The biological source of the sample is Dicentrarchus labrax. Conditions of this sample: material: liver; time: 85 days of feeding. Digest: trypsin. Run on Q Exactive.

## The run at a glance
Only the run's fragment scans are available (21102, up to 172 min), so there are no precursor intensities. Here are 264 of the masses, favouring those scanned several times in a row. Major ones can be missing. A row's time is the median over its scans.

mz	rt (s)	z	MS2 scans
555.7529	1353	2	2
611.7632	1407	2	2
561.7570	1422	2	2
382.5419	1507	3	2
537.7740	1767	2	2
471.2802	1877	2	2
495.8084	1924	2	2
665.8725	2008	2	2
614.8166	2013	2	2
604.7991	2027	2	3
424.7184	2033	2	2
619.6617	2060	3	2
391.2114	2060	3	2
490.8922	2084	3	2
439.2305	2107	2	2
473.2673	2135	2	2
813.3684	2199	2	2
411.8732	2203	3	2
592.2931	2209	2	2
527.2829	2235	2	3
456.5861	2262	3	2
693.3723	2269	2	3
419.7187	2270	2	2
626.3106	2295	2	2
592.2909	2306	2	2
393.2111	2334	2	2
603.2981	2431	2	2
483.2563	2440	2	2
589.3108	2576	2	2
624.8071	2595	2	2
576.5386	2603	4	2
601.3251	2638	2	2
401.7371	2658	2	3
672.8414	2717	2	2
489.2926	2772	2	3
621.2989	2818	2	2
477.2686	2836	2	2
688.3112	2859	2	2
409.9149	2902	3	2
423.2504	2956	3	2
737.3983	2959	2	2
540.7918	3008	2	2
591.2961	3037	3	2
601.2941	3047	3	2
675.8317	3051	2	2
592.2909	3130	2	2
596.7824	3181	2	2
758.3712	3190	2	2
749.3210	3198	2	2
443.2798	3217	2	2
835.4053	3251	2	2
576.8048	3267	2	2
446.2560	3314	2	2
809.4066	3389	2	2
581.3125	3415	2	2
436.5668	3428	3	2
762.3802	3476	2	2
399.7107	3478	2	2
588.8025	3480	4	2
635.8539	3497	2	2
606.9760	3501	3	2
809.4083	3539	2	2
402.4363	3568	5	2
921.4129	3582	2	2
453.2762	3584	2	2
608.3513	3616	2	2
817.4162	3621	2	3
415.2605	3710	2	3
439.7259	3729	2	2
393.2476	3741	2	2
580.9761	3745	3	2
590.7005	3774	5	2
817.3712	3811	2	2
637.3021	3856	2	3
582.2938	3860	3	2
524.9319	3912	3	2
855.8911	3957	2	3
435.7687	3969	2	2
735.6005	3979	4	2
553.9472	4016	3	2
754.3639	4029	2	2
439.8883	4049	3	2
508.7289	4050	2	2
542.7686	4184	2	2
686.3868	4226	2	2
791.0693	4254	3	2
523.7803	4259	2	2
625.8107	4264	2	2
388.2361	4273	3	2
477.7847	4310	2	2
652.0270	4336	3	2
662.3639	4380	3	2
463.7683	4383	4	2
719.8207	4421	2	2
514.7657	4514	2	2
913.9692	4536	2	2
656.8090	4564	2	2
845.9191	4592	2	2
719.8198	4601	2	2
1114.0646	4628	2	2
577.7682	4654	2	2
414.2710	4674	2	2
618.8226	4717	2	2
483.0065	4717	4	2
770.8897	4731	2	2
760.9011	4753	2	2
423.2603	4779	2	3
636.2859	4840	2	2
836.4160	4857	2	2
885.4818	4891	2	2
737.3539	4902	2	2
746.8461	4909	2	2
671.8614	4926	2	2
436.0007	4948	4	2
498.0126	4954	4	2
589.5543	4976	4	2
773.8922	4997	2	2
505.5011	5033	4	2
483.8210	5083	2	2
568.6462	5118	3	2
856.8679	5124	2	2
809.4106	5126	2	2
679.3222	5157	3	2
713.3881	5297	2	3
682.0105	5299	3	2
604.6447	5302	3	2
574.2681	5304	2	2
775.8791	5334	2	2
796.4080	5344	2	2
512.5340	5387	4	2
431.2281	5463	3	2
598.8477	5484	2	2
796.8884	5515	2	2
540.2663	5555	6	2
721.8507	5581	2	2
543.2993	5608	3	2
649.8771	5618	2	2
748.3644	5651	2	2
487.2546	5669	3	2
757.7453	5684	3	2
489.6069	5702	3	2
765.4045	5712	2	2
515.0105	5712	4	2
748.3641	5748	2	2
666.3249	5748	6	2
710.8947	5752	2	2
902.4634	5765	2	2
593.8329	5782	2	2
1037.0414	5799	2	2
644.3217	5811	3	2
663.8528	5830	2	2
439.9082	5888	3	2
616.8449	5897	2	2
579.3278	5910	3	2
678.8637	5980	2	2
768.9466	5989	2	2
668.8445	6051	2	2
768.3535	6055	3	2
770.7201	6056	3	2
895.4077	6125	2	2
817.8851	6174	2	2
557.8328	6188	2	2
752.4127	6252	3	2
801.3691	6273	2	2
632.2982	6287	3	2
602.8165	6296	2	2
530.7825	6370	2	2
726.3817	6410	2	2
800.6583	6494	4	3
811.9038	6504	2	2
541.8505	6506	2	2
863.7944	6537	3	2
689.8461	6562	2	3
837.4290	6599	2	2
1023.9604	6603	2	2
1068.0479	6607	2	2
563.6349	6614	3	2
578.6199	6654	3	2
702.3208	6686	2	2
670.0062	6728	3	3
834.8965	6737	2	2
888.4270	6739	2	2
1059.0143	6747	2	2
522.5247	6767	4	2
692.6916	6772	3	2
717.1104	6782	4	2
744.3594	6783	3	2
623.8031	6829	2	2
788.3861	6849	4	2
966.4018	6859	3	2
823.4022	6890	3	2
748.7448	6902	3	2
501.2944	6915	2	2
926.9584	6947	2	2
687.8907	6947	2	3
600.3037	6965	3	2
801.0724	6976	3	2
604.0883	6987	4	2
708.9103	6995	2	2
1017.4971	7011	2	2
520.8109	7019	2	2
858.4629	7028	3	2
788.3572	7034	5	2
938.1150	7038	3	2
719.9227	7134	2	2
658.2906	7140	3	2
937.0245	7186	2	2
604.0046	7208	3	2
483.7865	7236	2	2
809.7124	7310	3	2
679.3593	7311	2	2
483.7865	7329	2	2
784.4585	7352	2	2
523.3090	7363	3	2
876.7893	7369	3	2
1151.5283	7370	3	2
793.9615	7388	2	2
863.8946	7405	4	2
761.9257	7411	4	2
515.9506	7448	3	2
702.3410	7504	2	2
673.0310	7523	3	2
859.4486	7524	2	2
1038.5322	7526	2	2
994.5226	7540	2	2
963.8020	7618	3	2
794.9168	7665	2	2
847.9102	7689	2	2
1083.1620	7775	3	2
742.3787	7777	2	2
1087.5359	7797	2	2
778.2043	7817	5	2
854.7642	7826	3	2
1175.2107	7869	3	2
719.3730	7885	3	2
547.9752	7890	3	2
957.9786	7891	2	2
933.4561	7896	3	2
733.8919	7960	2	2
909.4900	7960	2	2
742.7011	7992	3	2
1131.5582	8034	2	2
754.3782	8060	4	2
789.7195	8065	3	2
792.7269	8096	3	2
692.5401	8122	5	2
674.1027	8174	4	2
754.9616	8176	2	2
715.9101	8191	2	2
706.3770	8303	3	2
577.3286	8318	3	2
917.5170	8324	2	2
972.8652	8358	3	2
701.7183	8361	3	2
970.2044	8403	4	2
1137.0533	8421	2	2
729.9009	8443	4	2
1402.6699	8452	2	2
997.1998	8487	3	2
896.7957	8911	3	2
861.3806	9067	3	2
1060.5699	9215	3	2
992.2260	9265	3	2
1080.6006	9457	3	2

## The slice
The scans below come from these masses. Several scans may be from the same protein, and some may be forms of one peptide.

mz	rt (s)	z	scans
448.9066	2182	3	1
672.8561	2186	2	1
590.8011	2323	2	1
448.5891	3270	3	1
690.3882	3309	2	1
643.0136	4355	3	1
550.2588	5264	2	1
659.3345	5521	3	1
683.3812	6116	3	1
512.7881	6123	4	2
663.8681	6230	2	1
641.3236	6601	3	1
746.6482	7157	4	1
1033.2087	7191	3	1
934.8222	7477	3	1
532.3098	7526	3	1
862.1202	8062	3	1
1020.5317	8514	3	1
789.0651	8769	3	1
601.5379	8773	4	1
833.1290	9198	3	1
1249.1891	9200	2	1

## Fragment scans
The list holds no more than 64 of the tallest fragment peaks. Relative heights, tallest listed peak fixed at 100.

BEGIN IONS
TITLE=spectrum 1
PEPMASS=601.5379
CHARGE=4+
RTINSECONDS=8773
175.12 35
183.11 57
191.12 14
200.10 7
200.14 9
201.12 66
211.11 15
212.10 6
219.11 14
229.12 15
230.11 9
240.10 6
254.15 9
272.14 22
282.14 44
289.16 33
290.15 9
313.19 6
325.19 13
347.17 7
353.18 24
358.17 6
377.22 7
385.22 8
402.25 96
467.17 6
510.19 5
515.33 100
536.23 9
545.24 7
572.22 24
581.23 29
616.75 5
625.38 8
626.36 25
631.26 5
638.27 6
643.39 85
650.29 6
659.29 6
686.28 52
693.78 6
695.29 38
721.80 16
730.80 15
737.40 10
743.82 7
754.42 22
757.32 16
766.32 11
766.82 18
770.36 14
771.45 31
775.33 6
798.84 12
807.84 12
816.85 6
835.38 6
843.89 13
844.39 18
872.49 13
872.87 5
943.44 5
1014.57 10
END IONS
Shortlist:
#1 EVAAFAQFGSDLDAATQQLLNR and a calcium ion in place of two protons (+37.947 Da), position not fixed by the fragments (confidence 0.90)
Fragment ions: 175.12 -> y1 | 191.12 -> internal-AF-CO | 200.10 -> internal-AQ | 201.12 -> a2 | 211.11 -> b2-H2O | 212.10 -> internal-TQ-H2O | 219.11 -> internal-AF | 229.12 -> b2 | 230.11 -> internal-TQ | 272.14 -> y2-NH3 | 282.14 -> b3-H2O | 289.16 -> y2 | 290.15 -> internal-AAF | 347.17 -> internal-FAQ | 353.18 -> b4-H2O | 358.17 -> internal-TQQ | 385.22 -> y3-NH3 | 402.25 -> y3 | 515.33 -> y4 | 626.36 -> y5-NH3 | 643.39 -> y5 | 754.42 -> y6-NH3 | 770.36 -> y14^2 | 771.45 -> y6 | 835.38 -> y15-NH3^2 | 843.89 -> y15^2 | 844.39 -> y15^2 isotope | 872.49 -> y7 | 943.44 -> y17^2 | 1014.57 -> y9

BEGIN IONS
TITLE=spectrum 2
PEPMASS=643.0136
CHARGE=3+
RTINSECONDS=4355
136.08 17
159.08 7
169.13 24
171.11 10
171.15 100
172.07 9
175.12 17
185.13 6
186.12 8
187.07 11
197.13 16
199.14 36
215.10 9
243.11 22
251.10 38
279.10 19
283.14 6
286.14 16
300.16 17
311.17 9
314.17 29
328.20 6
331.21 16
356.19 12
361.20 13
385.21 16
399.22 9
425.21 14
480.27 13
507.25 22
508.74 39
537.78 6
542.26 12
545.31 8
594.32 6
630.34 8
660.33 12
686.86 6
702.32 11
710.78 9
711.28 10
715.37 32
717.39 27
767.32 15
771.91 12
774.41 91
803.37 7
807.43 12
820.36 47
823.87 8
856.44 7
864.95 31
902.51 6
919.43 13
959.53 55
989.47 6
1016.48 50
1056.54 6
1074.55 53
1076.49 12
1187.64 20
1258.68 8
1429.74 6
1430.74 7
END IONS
Shortlist:
#1 VVDALGNAIDGKGPLGSSTR (confidence 0.99)
Fragment ions: 159.08 -> internal-DA-CO | 171.11 -> internal-LG | 171.15 -> a2 | 172.07 -> internal-GN | 175.12 -> y1 | 185.13 -> internal-AL | 186.12 -> internal-GK | 187.07 -> internal-DA | 199.14 -> b2 | 215.10 -> internal-VD | 243.11 -> internal-GNA | 286.14 -> internal-VDA | 300.16 -> internal-DAL | 314.17 -> b3 | 356.19 -> internal-ALGN | 385.21 -> b4 | 399.22 -> internal-VDAL | 480.27 -> y10^2 | 507.25 -> y5 | 537.78 -> y11^2 | 594.32 -> y12^2 | 686.86 -> y14^2 | 715.37 -> y15^2 | 717.39 -> y7 | 771.91 -> y16^2 | 774.41 -> y8 | 807.43 -> y17^2 | 856.44 -> y18-NH3^2 | 864.95 -> y18^2 | 902.51 -> y9 | 959.53 -> y10 | 1056.54 -> y11-H2O | 1074.55 -> y11 | 1187.64 -> y12 | 1258.68 -> y13 | 1429.74 -> y15 | 1430.74 -> y15 isotope

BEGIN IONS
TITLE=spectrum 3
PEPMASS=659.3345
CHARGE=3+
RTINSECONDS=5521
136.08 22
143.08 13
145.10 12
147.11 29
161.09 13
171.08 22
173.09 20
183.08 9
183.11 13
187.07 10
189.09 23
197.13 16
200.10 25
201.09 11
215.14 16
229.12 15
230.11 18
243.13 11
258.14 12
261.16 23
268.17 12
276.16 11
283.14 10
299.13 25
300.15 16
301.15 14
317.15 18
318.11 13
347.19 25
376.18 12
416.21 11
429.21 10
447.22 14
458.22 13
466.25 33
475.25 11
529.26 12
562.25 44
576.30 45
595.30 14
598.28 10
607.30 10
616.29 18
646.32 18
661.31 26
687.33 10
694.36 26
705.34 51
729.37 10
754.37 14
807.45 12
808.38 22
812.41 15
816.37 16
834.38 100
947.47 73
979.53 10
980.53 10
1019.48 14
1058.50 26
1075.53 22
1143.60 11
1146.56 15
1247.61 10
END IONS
Shortlist:
#1 STQVEALTAQLEETQAEK (confidence 0.99)
Fragment ions: 145.10 -> internal-TA-CO | 147.11 -> y1 | 161.09 -> a2 | 171.08 -> b2-H2O | 173.09 -> internal-TA | 183.08 -> internal-EA-H2O | 189.09 -> b2 | 197.13 -> internal-LT-H2O | 200.10 -> internal-AQ | 201.09 -> internal-EA | 215.14 -> internal-LT | 229.12 -> internal-VE | 230.11 -> internal-TQ | 243.13 -> internal-LE | 258.14 -> y2-H2O | 276.16 -> y2 | 283.14 -> internal-TAQ-H2O | 299.13 -> b3-H2O | 300.15 -> internal-VEA | 301.15 -> internal-TAQ | 317.15 -> b3 | 347.19 -> y3 | 416.21 -> b4 | 458.22 -> y4-NH3 | 475.25 -> y4 | 529.26 -> y9-H2O^2 | 576.30 -> y5 | 598.28 -> b6-H2O | 616.29 -> b6 | 687.33 -> y6-H2O | 705.34 -> y6 | 729.37 -> b7 | 812.41 -> b8-H2O | 816.37 -> y7-H2O | 834.38 -> y7 | 947.47 -> y8 | 1058.50 -> y9-NH3 | 1075.53 -> y9 | 1146.56 -> y10 | 1247.61 -> y11

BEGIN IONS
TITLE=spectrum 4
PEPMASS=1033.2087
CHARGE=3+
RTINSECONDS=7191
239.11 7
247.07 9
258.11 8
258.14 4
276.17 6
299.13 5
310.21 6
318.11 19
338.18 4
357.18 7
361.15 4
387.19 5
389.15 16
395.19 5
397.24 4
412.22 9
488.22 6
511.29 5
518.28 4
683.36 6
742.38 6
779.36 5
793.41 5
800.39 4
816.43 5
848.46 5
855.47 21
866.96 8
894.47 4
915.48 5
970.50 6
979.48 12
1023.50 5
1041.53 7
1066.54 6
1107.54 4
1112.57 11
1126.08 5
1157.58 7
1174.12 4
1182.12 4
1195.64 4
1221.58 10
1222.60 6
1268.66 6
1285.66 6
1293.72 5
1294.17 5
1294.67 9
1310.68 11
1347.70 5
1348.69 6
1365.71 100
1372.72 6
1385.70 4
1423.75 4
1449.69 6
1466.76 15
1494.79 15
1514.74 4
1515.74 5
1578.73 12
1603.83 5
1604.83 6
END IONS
Shortlist:
#1 NSPLVSHLSLFDIAHTPGVAADLSHIETR (confidence 0.99)
Fragment ions: 239.11 -> internal-HT | 258.11 -> internal-AAD | 276.17 -> y2 | 299.13 -> b3 | 310.21 -> internal-PLV | 338.18 -> internal-SHL | 357.18 -> internal-VAAD | 387.19 -> internal-ADLS | 395.19 -> b4-NH3 | 397.24 -> internal-SPLV | 412.22 -> b4 | 511.29 -> b5 | 683.36 -> y13^2 | 742.38 -> y6 | 793.41 -> y15-H2O^2 | 816.43 -> b15^2 | 848.46 -> b8 | 855.47 -> y7 | 866.96 -> b16^2 | 894.47 -> y17^2 | 915.48 -> b17^2 | 970.50 -> y8 | 1041.53 -> y9 | 1112.57 -> y10 | 1182.12 -> y22^2 | 1195.64 -> b11 | 1268.66 -> y12 | 1285.66 -> y24-NH3^2 | 1294.17 -> y24^2 | 1294.67 -> y24^2 isotope | 1310.68 -> b12 | 1347.70 -> y13-H2O | 1348.69 -> y13-NH3 | 1365.71 -> y13 | 1423.75 -> b13 | 1466.76 -> y14 | 1494.79 -> b14 | 1603.83 -> y15 | 1604.83 -> y15 isotope

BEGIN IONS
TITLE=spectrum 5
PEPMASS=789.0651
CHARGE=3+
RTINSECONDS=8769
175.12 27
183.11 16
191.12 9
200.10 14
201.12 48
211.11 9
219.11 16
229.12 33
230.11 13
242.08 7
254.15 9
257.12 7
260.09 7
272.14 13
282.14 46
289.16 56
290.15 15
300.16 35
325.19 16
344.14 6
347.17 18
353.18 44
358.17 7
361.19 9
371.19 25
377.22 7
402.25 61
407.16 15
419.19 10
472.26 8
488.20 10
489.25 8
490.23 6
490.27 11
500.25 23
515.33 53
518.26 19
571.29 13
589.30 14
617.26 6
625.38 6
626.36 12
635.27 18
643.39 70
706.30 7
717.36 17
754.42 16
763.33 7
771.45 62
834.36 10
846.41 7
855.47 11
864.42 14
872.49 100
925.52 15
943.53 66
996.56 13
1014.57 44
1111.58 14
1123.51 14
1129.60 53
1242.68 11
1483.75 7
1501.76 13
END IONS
Relative to scan 1, the neutral mass is about 37.95 Da lighter. Recurring here: that scan's y1, y2, y3, y4, y5, y6, y7 and y9.
Shortlist:
#1 EVAAFAQFGSDLDAATQQLLNR (confidence 0.99)
Fragment ions: 175.12 -> y1 | 191.12 -> internal-AF-CO | 200.10 -> internal-AQ | 201.12 -> a2 | 211.11 -> b2-H2O | 219.11 -> internal-AF | 229.12 -> b2 | 230.11 -> internal-TQ | 242.08 -> internal-GSD-H2O | 257.12 -> internal-QQ | 260.09 -> internal-GSD | 272.14 -> y2-NH3 | 282.14 -> b3-H2O | 289.16 -> y2 | 290.15 -> internal-AAF | 300.16 -> b3 | 344.14 -> internal-DLD | 347.17 -> internal-FAQ | 353.18 -> b4-H2O | 358.17 -> internal-TQQ | 361.19 -> internal-AAFA | 371.19 -> b4 | 402.25 -> y3 | 407.16 -> internal-FGSD | 490.27 -> a5 | 500.25 -> b5-H2O | 515.33 -> y4 | 518.26 -> b5 | 571.29 -> b6-H2O | 589.30 -> b6 | 626.36 -> y5-NH3 | 643.39 -> y5 | 717.36 -> b7 | 754.42 -> y6-NH3 | 771.45 -> y6 | 846.41 -> b8-H2O | 855.47 -> y7-NH3 | 864.42 -> b8 | 872.49 -> y7 | 925.52 -> y8-H2O | 943.53 -> y8 | 996.56 -> y9-H2O | 1014.57 -> y9 | 1111.58 -> y10-H2O | 1123.51 -> b11 | 1129.60 -> y10 | 1242.68 -> y11 | 1483.75 -> y14-H2O | 1501.76 -> y14

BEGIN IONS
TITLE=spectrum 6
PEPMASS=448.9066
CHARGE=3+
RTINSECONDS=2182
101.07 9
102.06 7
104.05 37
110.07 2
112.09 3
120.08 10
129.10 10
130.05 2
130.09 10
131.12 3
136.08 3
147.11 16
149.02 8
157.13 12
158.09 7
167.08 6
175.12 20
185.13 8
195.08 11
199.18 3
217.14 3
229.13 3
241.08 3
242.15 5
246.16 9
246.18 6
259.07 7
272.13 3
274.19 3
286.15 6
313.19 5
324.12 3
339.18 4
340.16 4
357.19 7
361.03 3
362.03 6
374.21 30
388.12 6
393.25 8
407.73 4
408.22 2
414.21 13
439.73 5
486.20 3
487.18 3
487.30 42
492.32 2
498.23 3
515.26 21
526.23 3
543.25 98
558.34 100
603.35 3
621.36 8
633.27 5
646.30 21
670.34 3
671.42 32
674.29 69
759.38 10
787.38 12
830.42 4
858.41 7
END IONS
Shortlist:
#1 REQEMIALQAR (confidence 0.99)
Fragment ions: 101.07 -> immonium Q | 102.06 -> immonium E | 104.05 -> immonium M | 112.09 -> immonium R-NH3 | 157.13 -> internal-IA-CO | 158.09 -> y1-NH3 | 175.12 -> y1 | 185.13 -> internal-IA | 229.13 -> y2-NH3 | 242.15 -> internal-LQ | 246.16 -> y2 | 272.13 -> b4^2 | 286.15 -> b2 | 313.19 -> internal-ALQ | 357.19 -> y3-NH3 | 374.21 -> y3 | 414.21 -> b3 | 487.30 -> y4 | 515.26 -> a4 | 526.23 -> b4-NH3 | 543.25 -> b4 | 558.34 -> y5 | 646.30 -> a5 | 671.42 -> y6 | 674.29 -> b5 | 759.38 -> a6 | 787.38 -> b6 | 830.42 -> a7 | 858.41 -> b7

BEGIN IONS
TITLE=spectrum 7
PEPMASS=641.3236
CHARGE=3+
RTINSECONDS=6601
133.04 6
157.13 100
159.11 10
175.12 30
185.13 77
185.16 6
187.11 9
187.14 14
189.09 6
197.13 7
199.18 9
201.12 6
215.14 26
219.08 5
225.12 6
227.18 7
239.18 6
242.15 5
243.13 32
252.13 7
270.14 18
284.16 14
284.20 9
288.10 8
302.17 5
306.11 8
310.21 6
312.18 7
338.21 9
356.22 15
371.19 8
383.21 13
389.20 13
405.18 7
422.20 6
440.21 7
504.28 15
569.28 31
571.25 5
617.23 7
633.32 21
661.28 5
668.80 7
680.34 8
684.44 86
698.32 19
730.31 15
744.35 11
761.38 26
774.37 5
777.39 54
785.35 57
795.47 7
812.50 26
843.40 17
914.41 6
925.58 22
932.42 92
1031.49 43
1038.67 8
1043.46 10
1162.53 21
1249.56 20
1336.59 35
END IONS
Shortlist:
#1 ALVSTISSMVFSEGEAHR as its M+1 isotope (confidence 0.99)
Fragment ions: 157.13 -> a2 | 159.11 -> internal-VS-CO | 175.12 -> y1 | 185.13 -> b2 | 187.11 -> internal-VS | 187.14 -> internal-TI-CO | 189.09 -> internal-ST | 197.13 -> internal-TI-H2O | 201.12 -> internal-IS | 215.14 -> internal-TI | 219.08 -> internal-SM | 284.16 -> internal-STI-H2O | 284.20 -> b3 | 288.10 -> internal-SSM-H2O | 302.17 -> internal-STI | 306.11 -> internal-SSM | 312.18 -> y2 | 383.21 -> y3 | 405.18 -> internal-SSMV | 569.28 -> y5 | 668.80 -> y12^2 | 698.32 -> y6 | 785.35 -> y7 | 914.41 -> y8-H2O | 932.42 -> y8 | 1031.49 -> y9 | 1162.53 -> y10 | 1249.56 -> y11 | 1336.59 -> y12

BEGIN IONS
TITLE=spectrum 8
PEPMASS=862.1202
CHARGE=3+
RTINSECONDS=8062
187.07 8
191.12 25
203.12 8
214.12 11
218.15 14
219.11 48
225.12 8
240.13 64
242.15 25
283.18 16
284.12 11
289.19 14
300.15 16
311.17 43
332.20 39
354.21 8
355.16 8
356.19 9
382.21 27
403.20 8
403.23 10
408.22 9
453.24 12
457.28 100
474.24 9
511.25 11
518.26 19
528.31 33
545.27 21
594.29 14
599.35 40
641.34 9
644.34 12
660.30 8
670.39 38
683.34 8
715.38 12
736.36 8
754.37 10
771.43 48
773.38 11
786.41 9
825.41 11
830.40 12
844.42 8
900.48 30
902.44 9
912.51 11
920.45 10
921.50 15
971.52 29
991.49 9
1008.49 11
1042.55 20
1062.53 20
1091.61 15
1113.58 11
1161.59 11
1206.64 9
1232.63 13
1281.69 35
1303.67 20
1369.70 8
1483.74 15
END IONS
Shortlist:
#1 AFLADPSAFAAVAAPAAAAETAAAPAAAK (confidence 0.99)
Fragment ions: 187.07 -> internal-AD | 191.12 -> a2 | 214.12 -> internal-AAA | 218.15 -> y2 | 219.11 -> b2 | 240.13 -> internal-AAP | 242.15 -> internal-AAV | 284.12 -> internal-ADP | 289.19 -> y3 | 300.15 -> internal-LAD | 311.17 -> internal-AAPA | 332.20 -> b3 | 382.21 -> internal-PAAAA | 403.20 -> internal-PSAF | 403.23 -> b4 | 457.28 -> y5 | 474.24 -> internal-PSAFA | 511.25 -> internal-PAAAAE | 518.26 -> b5 | 528.31 -> y6 | 545.27 -> internal-PSAFAA | 599.35 -> y7 | 641.34 -> y15^2 | 670.39 -> y8 | 771.43 -> y9 | 773.38 -> b8 | 900.48 -> y10 | 902.44 -> b9-H2O | 920.45 -> b9 | 971.52 -> y11 | 991.49 -> b10 | 1042.55 -> y12 | 1062.53 -> b11 | 1113.58 -> y13 | 1161.59 -> b12 | 1232.63 -> b13 | 1281.69 -> y15 | 1303.67 -> b14

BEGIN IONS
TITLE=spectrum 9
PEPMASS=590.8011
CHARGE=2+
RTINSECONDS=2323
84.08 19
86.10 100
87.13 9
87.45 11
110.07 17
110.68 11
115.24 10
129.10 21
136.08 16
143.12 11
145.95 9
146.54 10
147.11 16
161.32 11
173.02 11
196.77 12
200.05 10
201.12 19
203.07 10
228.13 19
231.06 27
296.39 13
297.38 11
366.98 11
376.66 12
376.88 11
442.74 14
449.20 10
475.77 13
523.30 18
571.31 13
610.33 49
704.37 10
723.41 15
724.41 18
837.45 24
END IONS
Shortlist:
#1 DDLNLSGYRK (confidence 0.99)
Fragment ions: 84.08 -> immonium K-NH3 | 86.10 -> immonium L/I | 129.10 -> y1-H2O | 136.08 -> immonium Y | 147.11 -> y1 | 201.12 -> internal-LS | 203.07 -> a2 | 228.13 -> internal-LN | 231.06 -> b2 | 475.77 -> y8^2 | 523.30 -> y4 | 610.33 -> y5 | 723.41 -> y6 | 837.45 -> y7

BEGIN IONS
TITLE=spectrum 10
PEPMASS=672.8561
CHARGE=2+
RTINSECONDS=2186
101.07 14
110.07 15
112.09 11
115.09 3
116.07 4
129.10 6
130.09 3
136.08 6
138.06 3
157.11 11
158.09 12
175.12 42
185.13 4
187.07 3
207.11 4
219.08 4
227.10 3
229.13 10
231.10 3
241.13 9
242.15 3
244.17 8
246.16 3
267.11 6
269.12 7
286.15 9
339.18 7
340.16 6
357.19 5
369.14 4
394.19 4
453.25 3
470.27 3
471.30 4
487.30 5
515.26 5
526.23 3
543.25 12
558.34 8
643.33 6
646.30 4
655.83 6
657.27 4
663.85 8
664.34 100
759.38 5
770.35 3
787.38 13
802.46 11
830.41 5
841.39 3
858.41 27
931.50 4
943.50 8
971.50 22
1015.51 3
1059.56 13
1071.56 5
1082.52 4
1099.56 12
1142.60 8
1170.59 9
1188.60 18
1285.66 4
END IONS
Same neutral mass as scan 6, at another charge and at about the same time. Shared peaks include that scan's b2, b4, b6, b7, y1, y2, y4 and y5.
Shortlist:
#1 REQEMIALQAR (confidence 0.99)
Fragment ions: 101.07 -> immonium Q | 112.09 -> immonium R-NH3 | 157.11 -> y1-H2O | 158.09 -> y1-NH3 | 175.12 -> y1 | 185.13 -> internal-IA | 229.13 -> y2-NH3 | 242.15 -> internal-LQ | 246.16 -> y2 | 269.12 -> b2-NH3 | 286.15 -> b2 | 357.19 -> y3-NH3 | 394.19 -> b6^2 | 470.27 -> y4-NH3 | 487.30 -> y4 | 515.26 -> a4 | 526.23 -> b4-NH3 | 543.25 -> b4 | 558.34 -> y5 | 657.27 -> b5-NH3 | 663.85 -> prec-H2O^2 | 664.34 -> prec-NH3^2 | 759.38 -> a6 | 770.35 -> b6-NH3 | 787.38 -> b6 | 802.46 -> y7 | 830.41 -> a7 | 841.39 -> b7-NH3 | 858.41 -> b7 | 931.50 -> y8 | 943.50 -> a8 | 971.50 -> b8 | 1059.56 -> y9 | 1071.56 -> a9 | 1082.52 -> b9-NH3 | 1099.56 -> b9 | 1142.60 -> a10 | 1170.59 -> b10 | 1188.60 -> y10

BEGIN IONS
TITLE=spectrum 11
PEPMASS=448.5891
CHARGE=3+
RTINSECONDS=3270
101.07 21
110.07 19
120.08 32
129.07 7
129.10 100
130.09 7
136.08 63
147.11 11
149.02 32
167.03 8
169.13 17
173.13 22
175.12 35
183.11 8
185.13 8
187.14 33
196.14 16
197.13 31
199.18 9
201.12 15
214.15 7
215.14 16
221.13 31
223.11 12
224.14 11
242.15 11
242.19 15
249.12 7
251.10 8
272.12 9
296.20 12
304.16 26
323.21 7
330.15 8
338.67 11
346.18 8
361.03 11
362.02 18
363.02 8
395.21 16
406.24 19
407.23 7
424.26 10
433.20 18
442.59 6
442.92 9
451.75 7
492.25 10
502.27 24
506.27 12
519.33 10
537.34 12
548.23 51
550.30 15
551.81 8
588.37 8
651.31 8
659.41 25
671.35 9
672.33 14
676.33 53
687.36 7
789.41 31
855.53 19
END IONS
Shortlist:
#1 QLVTLLKDEER (confidence 0.99)
Fragment ions: 101.07 -> a1 | 175.12 -> y1 | 214.15 -> a2 | 224.14 -> b2-H2O | 242.15 -> b2 | 304.16 -> y2 | 323.21 -> b3-H2O | 330.15 -> y5-NH3^2 | 338.67 -> y5^2 | 395.21 -> y6^2 | 424.26 -> b4-H2O | 433.20 -> y3 | 442.59 -> prec-H2O^3 | 442.92 -> prec-H2O^3 isotope | 451.75 -> y7^2 | 502.27 -> y8^2 | 537.34 -> b5-H2O | 548.23 -> y4 | 551.81 -> y9^2 | 676.33 -> y5 | 789.41 -> y6

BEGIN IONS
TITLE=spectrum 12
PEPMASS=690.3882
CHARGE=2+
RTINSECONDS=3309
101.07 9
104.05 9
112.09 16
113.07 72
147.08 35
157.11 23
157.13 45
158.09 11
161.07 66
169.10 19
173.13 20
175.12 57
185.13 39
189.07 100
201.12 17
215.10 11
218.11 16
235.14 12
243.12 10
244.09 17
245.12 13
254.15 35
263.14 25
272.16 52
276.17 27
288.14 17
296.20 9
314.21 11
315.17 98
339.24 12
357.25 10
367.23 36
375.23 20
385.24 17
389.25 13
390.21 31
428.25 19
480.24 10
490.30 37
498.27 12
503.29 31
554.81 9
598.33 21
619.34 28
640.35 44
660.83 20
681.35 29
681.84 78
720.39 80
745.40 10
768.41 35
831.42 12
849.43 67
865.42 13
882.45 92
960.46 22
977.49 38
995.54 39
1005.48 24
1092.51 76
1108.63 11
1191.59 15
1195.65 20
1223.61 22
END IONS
Shortlist:
#1 ALSLLNQHLNTR (confidence 0.99)
Fragment ions: 101.07 -> immonium Q | 112.09 -> immonium R-NH3 | 157.11 -> y1-H2O | 157.13 -> a2 | 158.09 -> y1-NH3 | 175.12 -> y1 | 185.13 -> b2 | 254.15 -> b3-H2O | 272.16 -> b3 | 276.17 -> y2 | 296.20 -> internal-LSL-H2O | 314.21 -> internal-LSL | 357.25 -> a4 | 367.23 -> b4-H2O | 385.24 -> b4 | 390.21 -> y3 | 428.25 -> internal-SLLN | 498.27 -> y8^2 | 503.29 -> y4 | 554.81 -> y9^2 | 598.33 -> y10^2 | 640.35 -> y5 | 768.41 -> y6 | 865.42 -> y7-NH3 | 882.45 -> y7 | 995.54 -> y8 | 1108.63 -> y9 | 1195.65 -> y10
Likely also present: GMVDQETETLTR, charge 2, m/z 690.33; its peaks: 189.07 -> b2 | 288.14 -> b3 | 389.25 -> y3 | 490.30 -> y4 | 619.34 -> y5 | 720.39 -> y6 | 849.43 -> y7 | 977.49 -> y8 | 1092.51 -> y9 | 1191.59 -> y10

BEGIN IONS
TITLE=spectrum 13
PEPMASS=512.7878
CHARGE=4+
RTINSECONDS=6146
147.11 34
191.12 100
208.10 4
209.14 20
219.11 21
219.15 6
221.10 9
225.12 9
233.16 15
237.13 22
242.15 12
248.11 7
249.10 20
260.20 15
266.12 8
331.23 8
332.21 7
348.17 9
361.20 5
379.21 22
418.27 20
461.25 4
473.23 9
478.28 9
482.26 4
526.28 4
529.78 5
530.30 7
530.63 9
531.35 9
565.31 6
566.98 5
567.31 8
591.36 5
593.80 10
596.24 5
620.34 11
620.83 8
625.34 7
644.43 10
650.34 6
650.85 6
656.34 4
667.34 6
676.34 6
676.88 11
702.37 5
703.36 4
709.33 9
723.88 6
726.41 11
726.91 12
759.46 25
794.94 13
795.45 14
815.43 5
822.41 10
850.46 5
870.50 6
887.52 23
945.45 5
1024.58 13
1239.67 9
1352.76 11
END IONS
Shortlist:
#1 AFLQHVLSQHQDLLSAIK (confidence 0.99)
Fragment ions: 147.11 -> y1 | 191.12 -> a2 | 209.14 -> internal-HV-CO | 219.11 -> b2 | 237.13 -> internal-HV | 242.15 -> internal-LQ | 260.20 -> y2 | 266.12 -> internal-QH | 331.23 -> y3 | 379.21 -> internal-LQH | 418.27 -> y4 | 478.28 -> internal-LQHV | 526.28 -> internal-FLQH | 530.30 -> y14^3 | 530.63 -> y14^3 isotope | 531.35 -> y5 | 620.34 -> y11^2 | 644.43 -> y6 | 676.88 -> y12^2 | 726.41 -> y13^2 | 726.91 -> y13^2 isotope | 759.46 -> y7 | 794.94 -> y14^2 | 795.45 -> y14^2 isotope | 870.50 -> y8-NH3 | 887.52 -> y8 | 1024.58 -> y9 | 1239.67 -> y11 | 1352.76 -> y12

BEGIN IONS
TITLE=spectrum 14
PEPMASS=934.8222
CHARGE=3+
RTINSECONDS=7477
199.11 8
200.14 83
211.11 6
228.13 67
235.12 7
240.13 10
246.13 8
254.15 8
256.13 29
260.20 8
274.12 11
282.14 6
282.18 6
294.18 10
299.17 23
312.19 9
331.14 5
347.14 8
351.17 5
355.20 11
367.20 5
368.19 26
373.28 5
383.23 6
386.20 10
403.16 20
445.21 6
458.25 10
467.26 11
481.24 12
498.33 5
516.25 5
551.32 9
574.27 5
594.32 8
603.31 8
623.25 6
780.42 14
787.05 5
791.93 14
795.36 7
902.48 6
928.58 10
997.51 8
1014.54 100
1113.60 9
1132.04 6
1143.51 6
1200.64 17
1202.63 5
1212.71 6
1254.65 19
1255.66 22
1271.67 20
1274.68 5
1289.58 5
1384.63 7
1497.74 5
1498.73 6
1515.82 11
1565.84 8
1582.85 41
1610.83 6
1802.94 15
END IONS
Shortlist:
#1 NIASVC[+57.0215]LEIGYPTLASVPHSVINGYK (confidence 0.99)
Fragment ions: 199.11 -> internal-PT | 200.14 -> a2 | 211.11 -> b2-NH3 | 228.13 -> b2 | 235.12 -> internal-PH | 246.13 -> internal-C[+57.0215]L-CO | 274.12 -> internal-C[+57.0215]L | 282.14 -> b3-NH3 | 294.18 -> internal-PTL-H2O | 299.17 -> b3 | 312.19 -> internal-PTL | 347.14 -> internal-SVC[+57.0215] | 355.20 -> internal-ASVP | 367.20 -> y3 | 368.19 -> b4-H2O | 383.23 -> internal-PTLA | 386.20 -> b4 | 403.16 -> internal-C[+57.0215]LE | 467.26 -> b5-H2O | 481.24 -> y4 | 516.25 -> internal-C[+57.0215]LEI | 594.32 -> y5 | 780.42 -> y7 | 791.93 -> y15^2 | 997.51 -> y9-NH3 | 1014.54 -> y9 | 1113.60 -> y10 | 1200.64 -> y11 | 1254.65 -> y12-NH3 | 1255.66 -> y12-NH3 isotope | 1271.67 -> y12 | 1565.84 -> y15-NH3 | 1582.85 -> y15 | 1802.94 -> y17

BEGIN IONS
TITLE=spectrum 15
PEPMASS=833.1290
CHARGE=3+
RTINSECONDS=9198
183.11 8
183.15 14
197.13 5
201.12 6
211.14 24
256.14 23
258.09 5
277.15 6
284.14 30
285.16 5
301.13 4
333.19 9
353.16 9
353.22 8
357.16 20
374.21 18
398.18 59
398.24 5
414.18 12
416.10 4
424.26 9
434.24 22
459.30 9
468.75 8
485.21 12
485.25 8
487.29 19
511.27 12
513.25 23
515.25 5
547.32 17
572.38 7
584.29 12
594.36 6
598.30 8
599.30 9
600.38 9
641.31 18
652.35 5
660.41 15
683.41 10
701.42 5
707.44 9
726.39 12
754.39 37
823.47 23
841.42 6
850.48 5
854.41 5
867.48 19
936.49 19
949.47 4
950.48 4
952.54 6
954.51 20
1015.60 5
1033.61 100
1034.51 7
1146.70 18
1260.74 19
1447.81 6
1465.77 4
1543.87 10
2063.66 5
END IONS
Shortlist:
#1 C[+57.0215]PVGVAGLISPWNLPLYLLTWK (confidence 0.99)
Fragment ions: 183.11 -> internal-IS-H2O | 183.15 -> internal-LP-CO | 197.13 -> internal-PV | 201.12 -> internal-IS | 211.14 -> internal-LP | 256.14 -> internal-PW-CO | 258.09 -> b2 | 277.15 -> internal-LY | 284.14 -> internal-PW | 285.16 -> internal-GVAG | 301.13 -> internal-WN | 333.19 -> y2 | 353.22 -> internal-PVGV | 357.16 -> b3 | 374.21 -> internal-PLY | 398.18 -> internal-PWN | 414.18 -> b4 | 424.26 -> internal-PVGVA | 434.24 -> y3 | 485.21 -> internal-SPWN | 485.25 -> a5 | 487.29 -> internal-LPLY | 511.27 -> internal-PWNL | 513.25 -> b5 | 547.32 -> y4 | 584.29 -> b6 | 600.38 -> internal-PLYLL | 641.31 -> b7 | 660.41 -> y5 | 701.42 -> internal-PLYLLT | 726.39 -> a8 | 754.39 -> b8 | 823.47 -> y6 | 867.48 -> b9 | 954.51 -> b10 | 1015.60 -> y8-H2O | 1033.61 -> y8 | 1146.70 -> y9 | 1260.74 -> y10 | 1543.87 -> y12

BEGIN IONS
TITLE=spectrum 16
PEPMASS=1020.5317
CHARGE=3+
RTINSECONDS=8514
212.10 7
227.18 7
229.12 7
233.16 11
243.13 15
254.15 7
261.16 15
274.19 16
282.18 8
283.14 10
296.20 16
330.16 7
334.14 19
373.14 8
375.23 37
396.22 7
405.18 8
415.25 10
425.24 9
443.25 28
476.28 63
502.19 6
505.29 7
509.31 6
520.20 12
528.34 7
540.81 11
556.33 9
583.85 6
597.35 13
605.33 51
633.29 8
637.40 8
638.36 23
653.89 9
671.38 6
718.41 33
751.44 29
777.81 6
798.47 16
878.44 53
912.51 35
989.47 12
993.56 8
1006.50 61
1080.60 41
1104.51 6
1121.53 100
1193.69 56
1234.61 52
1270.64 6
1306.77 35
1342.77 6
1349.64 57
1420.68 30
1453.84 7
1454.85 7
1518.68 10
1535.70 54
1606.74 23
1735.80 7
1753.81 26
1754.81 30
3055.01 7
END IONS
Shortlist:
#1 LSLELGGKNPALIFADADLDQC[+57.0215]IETTVR (confidence 0.99)
Fragment ions: 212.10 -> internal-NP | 227.18 -> internal-LI | 229.12 -> internal-DL | 233.16 -> internal-IF-CO | 243.13 -> internal-LE | 261.16 -> internal-IF | 274.19 -> y2 | 282.18 -> internal-PAL | 283.14 -> internal-NPA | 296.20 -> b3-H2O | 330.16 -> internal-SLE | 334.14 -> internal-FAD | 373.14 -> internal-ADAD | 375.23 -> y3 | 396.22 -> internal-NPAL | 405.18 -> internal-FADA | 415.25 -> a4 | 425.24 -> b4-H2O | 443.25 -> b4 | 476.28 -> y4 | 505.29 -> b10^2 | 528.34 -> a5 | 540.81 -> b11^2 | 556.33 -> b5 | 597.35 -> b12^2 | 605.33 -> y5 | 653.89 -> b13^2 | 718.41 -> y6 | 798.47 -> b8 | 878.44 -> y7 | 912.51 -> b9 | 989.47 -> y8-NH3 | 1006.50 -> y8 | 1080.60 -> b11 | 1121.53 -> y9 | 1193.69 -> b12 | 1234.61 -> y10 | 1306.77 -> b13 | 1349.64 -> y11 | 1420.68 -> y12 | 1453.84 -> b14 | 1454.85 -> b14 isotope | 1518.68 -> y13-NH3 | 1535.70 -> y13 | 1606.74 -> y14 | 1735.80 -> y15-H2O | 1753.81 -> y15 | 1754.81 -> y15 isotope

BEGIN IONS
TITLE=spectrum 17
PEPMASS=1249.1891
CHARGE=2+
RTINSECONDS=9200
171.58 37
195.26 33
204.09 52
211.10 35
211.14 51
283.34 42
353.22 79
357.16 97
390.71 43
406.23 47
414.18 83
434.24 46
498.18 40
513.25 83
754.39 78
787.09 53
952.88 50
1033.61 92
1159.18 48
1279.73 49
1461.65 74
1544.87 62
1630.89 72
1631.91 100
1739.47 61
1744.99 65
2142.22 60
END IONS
Same neutral mass as scan 15, at another charge and at about the same time. Recurring here: that scan's b3, b4, b5, b8, y3 and y8.
Shortlist:
#1 C[+57.0215]PVGVAGLISPWNLPLYLLTWK (confidence 0.90)
Fragment ions: 353.22 -> internal-PVGV | 357.16 -> b3 | 414.18 -> b4 | 434.24 -> y3 | 513.25 -> b5 | 754.39 -> b8 | 1033.61 -> y8 | 1630.89 -> y13 | 1631.91 -> y13 isotope

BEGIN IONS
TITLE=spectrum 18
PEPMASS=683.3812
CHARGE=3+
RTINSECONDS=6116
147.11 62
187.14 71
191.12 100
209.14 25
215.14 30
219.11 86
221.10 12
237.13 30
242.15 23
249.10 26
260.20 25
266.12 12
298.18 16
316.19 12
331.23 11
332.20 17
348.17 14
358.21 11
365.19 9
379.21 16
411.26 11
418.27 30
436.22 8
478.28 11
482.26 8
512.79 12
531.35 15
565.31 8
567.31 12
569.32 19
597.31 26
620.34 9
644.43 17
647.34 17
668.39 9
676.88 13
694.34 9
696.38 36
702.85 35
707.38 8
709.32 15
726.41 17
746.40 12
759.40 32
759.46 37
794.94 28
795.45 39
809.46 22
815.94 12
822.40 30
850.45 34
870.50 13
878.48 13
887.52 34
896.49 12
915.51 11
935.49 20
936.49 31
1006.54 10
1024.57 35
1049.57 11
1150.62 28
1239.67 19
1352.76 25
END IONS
The same neutral mass as scan 13, in a different charge state. Shared peaks include scan 13's y7, y8, y11, y11^2, y12, y12^2, y13^2 and y14^2.
Shortlist:
#1 AFLQHVLSQHQDLLSAIK (confidence 0.99)
Fragment ions: 147.11 -> y1 | 191.12 -> a2 | 209.14 -> internal-HV-CO | 219.11 -> b2 | 237.13 -> internal-HV | 242.15 -> internal-LQ | 260.20 -> y2 | 266.12 -> internal-QH | 331.23 -> y3 | 332.20 -> b3 | 365.19 -> internal-QHV | 379.21 -> internal-LQH | 418.27 -> y4 | 478.28 -> internal-LQHV | 512.79 -> y9^2 | 531.35 -> y5 | 569.32 -> a5 | 597.31 -> b5 | 620.34 -> y11^2 | 644.43 -> y6 | 668.39 -> a6 | 676.88 -> y12^2 | 694.34 -> b12-NH3^2 | 696.38 -> b6 | 702.85 -> b12^2 | 726.41 -> y13^2 | 759.40 -> b13^2 | 759.46 -> y7 | 794.94 -> y14^2 | 795.45 -> y14^2 isotope | 809.46 -> b7 | 815.94 -> b14^2 | 850.45 -> b15-H2O^2 | 870.50 -> y8-NH3 | 878.48 -> b8-H2O | 887.52 -> y8 | 896.49 -> b8 | 915.51 -> y16^2 | 1006.54 -> b9-H2O | 1024.57 -> prec^2 | 1239.67 -> y11 | 1352.76 -> y12
Likely also present: TLTLIDTGIGMTK, charge 2, m/z 682.38; its peaks: 215.14 -> b2 | 316.19 -> b3 | 436.22 -> y4 | 707.38 -> y7 | 822.40 -> y8 | 935.49 -> y9

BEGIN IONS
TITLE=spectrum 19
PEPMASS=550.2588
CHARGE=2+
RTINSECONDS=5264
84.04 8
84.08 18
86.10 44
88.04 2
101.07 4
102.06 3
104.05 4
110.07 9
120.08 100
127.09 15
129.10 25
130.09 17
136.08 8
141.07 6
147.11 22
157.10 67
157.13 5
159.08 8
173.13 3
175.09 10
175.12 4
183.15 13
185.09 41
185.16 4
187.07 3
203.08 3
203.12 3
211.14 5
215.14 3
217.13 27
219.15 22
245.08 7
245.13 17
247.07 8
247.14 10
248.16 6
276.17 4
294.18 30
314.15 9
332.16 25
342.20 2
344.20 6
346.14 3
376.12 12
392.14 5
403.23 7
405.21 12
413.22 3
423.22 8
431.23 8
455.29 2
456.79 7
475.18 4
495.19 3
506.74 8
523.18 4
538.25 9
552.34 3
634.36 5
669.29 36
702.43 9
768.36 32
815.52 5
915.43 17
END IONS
Shortlist:
#1 SPFVMDEFK (confidence 0.99)
Fragment ions: 84.04 -> immonium E-H2O | 84.08 -> immonium K-NH3 | 88.04 -> immonium D | 102.06 -> immonium E | 104.05 -> immonium M | 120.08 -> immonium F | 129.10 -> y1-H2O | 130.09 -> y1-NH3 | 147.11 -> y1 | 157.10 -> a2 | 185.09 -> b2 | 217.13 -> internal-PF-CO | 219.15 -> internal-FV-CO | 245.08 -> internal-DE | 245.13 -> internal-PF | 247.07 -> internal-MD | 247.14 -> internal-FV | 276.17 -> y2-H2O | 294.18 -> y2 | 314.15 -> b3-H2O | 332.16 -> b3 | 344.20 -> internal-PFV | 346.14 -> internal-VMD | 376.12 -> internal-MDE | 392.14 -> internal-DEF | 403.23 -> a4 | 405.21 -> y3-H2O | 413.22 -> b4-H2O | 423.22 -> y3 | 431.23 -> b4 | 475.18 -> internal-VMDE | 506.74 -> y8^2 | 523.18 -> internal-MDEF | 538.25 -> y4 | 669.29 -> y5 | 768.36 -> y6 | 915.43 -> y7

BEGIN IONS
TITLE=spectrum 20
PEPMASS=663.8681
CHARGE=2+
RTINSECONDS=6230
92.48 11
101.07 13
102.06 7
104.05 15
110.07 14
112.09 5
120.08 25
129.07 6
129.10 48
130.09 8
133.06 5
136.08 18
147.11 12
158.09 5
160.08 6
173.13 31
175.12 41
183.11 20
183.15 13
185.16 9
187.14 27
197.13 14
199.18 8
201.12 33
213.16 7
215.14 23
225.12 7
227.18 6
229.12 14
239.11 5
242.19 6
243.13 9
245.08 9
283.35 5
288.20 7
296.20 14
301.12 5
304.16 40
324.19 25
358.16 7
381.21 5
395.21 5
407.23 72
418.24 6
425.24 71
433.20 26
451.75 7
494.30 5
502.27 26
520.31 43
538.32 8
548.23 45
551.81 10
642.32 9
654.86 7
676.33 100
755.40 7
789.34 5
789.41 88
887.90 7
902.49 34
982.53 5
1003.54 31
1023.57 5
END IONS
Against scan 11, the neutral mass is about 17.02 Da lighter. Recurring here: that scan's y3, y4, y5, y6, y6^2, y7^2, y8^2 and y9^2. Moved by the same mass: scan 11's b2 to 225.12.
Shortlist:
#1 [-17.0265]-QLVTLLKDEER (confidence 0.99)
Fragment ions: 101.07 -> immonium Q | 102.06 -> immonium E | 112.09 -> immonium R-NH3 | 158.09 -> y1-NH3 | 173.13 -> internal-VT-CO | 175.12 -> y1 | 183.11 -> internal-VT-H2O | 185.16 -> internal-LV-CO | 187.14 -> internal-TL-CO | 197.13 -> a2 | 199.18 -> internal-LL-CO | 201.12 -> internal-VT | 213.16 -> internal-LV | 215.14 -> internal-TL | 225.12 -> b2 | 227.18 -> internal-LL | 242.19 -> internal-LK | 245.08 -> internal-DE | 296.20 -> a3 | 304.16 -> y2 | 324.19 -> b3 | 395.21 -> y6^2 | 407.23 -> b4-H2O | 425.24 -> b4 | 433.20 -> y3 | 451.75 -> y7^2 | 502.27 -> y8^2 | 520.31 -> b5-H2O | 538.32 -> b5 | 548.23 -> y4 | 551.81 -> y9^2 | 654.86 -> prec-H2O^2 | 676.33 -> y5 | 789.41 -> y6 | 902.49 -> y7 | 1003.54 -> y8 | 1023.57 -> b9

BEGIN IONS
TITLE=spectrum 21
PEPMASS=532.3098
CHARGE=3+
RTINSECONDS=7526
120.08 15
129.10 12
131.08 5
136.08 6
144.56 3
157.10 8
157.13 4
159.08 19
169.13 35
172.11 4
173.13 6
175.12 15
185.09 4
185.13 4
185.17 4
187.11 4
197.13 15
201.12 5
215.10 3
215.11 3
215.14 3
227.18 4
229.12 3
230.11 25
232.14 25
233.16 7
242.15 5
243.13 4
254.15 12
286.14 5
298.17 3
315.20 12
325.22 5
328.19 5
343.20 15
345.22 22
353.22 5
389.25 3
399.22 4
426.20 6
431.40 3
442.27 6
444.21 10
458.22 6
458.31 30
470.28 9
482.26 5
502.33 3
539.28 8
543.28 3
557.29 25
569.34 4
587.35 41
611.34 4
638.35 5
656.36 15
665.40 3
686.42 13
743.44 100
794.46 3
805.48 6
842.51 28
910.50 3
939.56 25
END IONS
Shortlist:
#1 TGAIVDVPVGVELLGR (confidence 0.99)
Fragment ions: 129.10 -> internal-VG-CO | 131.08 -> a2 | 157.10 -> internal-VG | 157.13 -> internal-AI-CO | 159.08 -> b2 | 169.13 -> internal-VP-CO | 175.12 -> y1 | 185.13 -> internal-AI | 187.11 -> internal-VD-CO | 197.13 -> internal-VP | 201.12 -> internal-VE-CO | 215.10 -> internal-VD | 215.11 -> y2-NH3 | 215.14 -> internal-EL-CO | 227.18 -> internal-LL | 229.12 -> internal-VE | 230.11 -> b3 | 232.14 -> y2 | 242.15 -> internal-GAI | 243.13 -> internal-EL | 254.15 -> internal-PVG | 286.14 -> internal-GVE | 315.20 -> a4 | 328.19 -> internal-IVD | 343.20 -> b4 | 345.22 -> y3 | 353.22 -> internal-VPVG | 399.22 -> internal-AIVD | 442.27 -> b5 | 458.31 -> y4 | 470.28 -> y9^2 | 482.26 -> internal-PVGVE | 539.28 -> b6-H2O | 557.29 -> b6 | 569.34 -> y5-H2O | 587.35 -> y5 | 638.35 -> b7-H2O | 656.36 -> b7 | 686.42 -> y6 | 743.44 -> y7 | 842.51 -> y8 | 939.56 -> y9

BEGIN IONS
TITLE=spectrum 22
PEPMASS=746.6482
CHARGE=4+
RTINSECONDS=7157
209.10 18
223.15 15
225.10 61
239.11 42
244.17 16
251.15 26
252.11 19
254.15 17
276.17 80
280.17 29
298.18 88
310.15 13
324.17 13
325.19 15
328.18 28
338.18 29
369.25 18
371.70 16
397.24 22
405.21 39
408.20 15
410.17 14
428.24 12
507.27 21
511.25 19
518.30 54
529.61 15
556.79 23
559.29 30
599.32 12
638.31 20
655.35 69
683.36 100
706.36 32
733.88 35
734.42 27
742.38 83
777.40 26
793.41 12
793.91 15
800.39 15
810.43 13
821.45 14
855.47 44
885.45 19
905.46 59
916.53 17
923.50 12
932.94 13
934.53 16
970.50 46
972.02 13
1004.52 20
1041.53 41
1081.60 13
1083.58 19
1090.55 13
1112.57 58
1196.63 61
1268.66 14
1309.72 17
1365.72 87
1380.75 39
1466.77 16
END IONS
Against scan 4, this peptide measures about 114.04 Da lighter. Shared peaks include scan 4's y7, y8, y9, y10, y12, y13, y13^2 and y14. Shifted by that mass: that scan's b4 to 298.18 (b3 here), b5 to 397.24 (b4 here), b8 to 734.42 (b7 here), b11 to 1081.60 (b10 here), b12 to 1196.63 (b11 here).
Shortlist:
#1 SPLVSHLSLFDIAHTPGVAADLSHIETR (confidence 0.99)
Fragment ions: 209.10 -> internal-AH | 223.15 -> internal-HL-CO | 225.10 -> internal-SH | 239.11 -> internal-HT | 251.15 -> internal-HL | 254.15 -> internal-PGV | 276.17 -> y2 | 280.17 -> b3-H2O | 298.18 -> b3 | 310.15 -> internal-AHT | 324.17 -> y8^3 | 325.19 -> internal-PGVA | 328.18 -> y5^2 | 338.18 -> internal-SHL | 369.25 -> a4 | 371.70 -> y6^2 | 397.24 -> b4 | 405.21 -> y3 | 428.24 -> y7^2 | 511.25 -> internal-PGVAAD | 518.30 -> y4 | 556.79 -> y10^2 | 655.35 -> y5 | 683.36 -> y13^2 | 733.88 -> y14^2 | 734.42 -> b7 | 742.38 -> y6 | 793.41 -> y15-H2O^2 | 793.91 -> y15-NH3^2 | 821.45 -> b8 | 855.47 -> y7 | 916.53 -> b9-H2O | 934.53 -> b9 | 970.50 -> y8 | 972.02 -> b19^2 | 1041.53 -> y9 | 1081.60 -> b10 | 1112.57 -> y10 | 1196.63 -> b11 | 1268.66 -> y12 | 1309.72 -> b12 | 1365.72 -> y13 | 1380.75 -> b13 | 1466.77 -> y14

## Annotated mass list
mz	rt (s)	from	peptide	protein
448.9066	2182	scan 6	REQEMIALQAR	Ribosome binding protein 1a (A0A8C4D7X6)
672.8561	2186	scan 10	REQEMIALQAR	Ribosome binding protein 1a (A0A8C4D7X6)
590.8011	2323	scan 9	DDLNLSGYRK	twf1a
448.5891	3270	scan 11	QLVTLLKDEER	epn1a
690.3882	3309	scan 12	ALSLLNQHLNTR	eef1g
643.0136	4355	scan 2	VVDALGNAIDGKGPLGSSTR	ATP synthase subunit alpha (A0A8C4HGE2)
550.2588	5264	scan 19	SPFVMDEFK	eef1g
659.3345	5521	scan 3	STQVEALTAQLEETQAEK	Ribosome binding protein 1a (A0A8C4D7X6)
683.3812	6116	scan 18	AFLQHVLSQHQDLLSAIK	ATP synthase subunit alpha (A0A8C4HGE2)
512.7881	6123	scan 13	AFLQHVLSQHQDLLSAIK	ATP synthase subunit alpha (A0A8C4HGE2)
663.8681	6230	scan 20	[-17.0265]-QLVTLLKDEER	epn1a
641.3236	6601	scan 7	ALVSTISSMVFSEGEAHR as its M+1 isotope	Ribosome binding protein 1a (A0A8C4D7X6)
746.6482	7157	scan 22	SPLVSHLSLFDIAHTPGVAADLSHIETR	Malate dehydrogenase (A0A8C4I617)
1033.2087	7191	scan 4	NSPLVSHLSLFDIAHTPGVAADLSHIETR	Malate dehydrogenase (A0A8C4I617)
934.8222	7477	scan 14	NIASVC[+57.0215]LEIGYPTLASVPHSVINGYK	60S acidic ribosomal protein P0 (A0A8C4DFZ8)
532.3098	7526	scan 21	TGAIVDVPVGVELLGR	ATP synthase subunit alpha (A0A8C4HGE2)
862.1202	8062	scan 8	AFLADPSAFAAVAAPAAAAETAAAPAAAK	60S acidic ribosomal protein P0 (A0A8C4DFZ8)
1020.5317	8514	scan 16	LSLELGGKNPALIFADADLDQC[+57.0215]IETTVR	aldh8a1
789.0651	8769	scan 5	EVAAFAQFGSDLDAATQQLLNR	ATP synthase subunit alpha (A0A8C4HGE2)
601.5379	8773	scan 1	EVAAFAQFGSDLDAATQQLLNR + a calcium ion in place of two protons (+37.947 Da) (site open)	ATP synthase subunit alpha (A0A8C4HGE2)
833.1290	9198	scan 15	C[+57.0215]PVGVAGLISPWNLPLYLLTWK	aldh8a1
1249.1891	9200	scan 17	C[+57.0215]PVGVAGLISPWNLPLYLLTWK	aldh8a1

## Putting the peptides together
- Scans 1, 2, 5, 13, 18 and 21: 4 peptides of ATP synthase subunit alpha (LOC127376068, A0A8C4HGE2). These scans cover residues 157-192, 465-486 and 533-550 of its 575 residues.
- Scans 3, 6, 7 and 10: 3 peptides of Ribosome binding protein 1a (A0A8C4D7X6). These scans cover residues 366-383, 465-475 and 647-664 of its 1119 residues.
- Scans 4 and 22: 2 peptides of Malate dehydrogenase (A0A8C4I617). These scans cover residues 45-73 of its 192 residues.
- Scans 8 and 14: 2 peptides of 60S acidic ribosomal protein P0 (A0A8C4DFZ8). These scans cover residues 227-252 and 273-301 of its 321 residues.
- Scans 12 and 19: 2 peptides of Eukaryotic translation elongation factor 1 gamma (eef1g, A0A8C4F435). These scans cover residues 138-149 and 289-297 of its 440 residues.
- Scans 15, 16 and 17: 2 peptides of 2-aminomuconic semialdehyde dehydrogenase (aldh8a1, A0A8C4E694). These scans cover residues 142-163 and 249-276 of its 486 residues.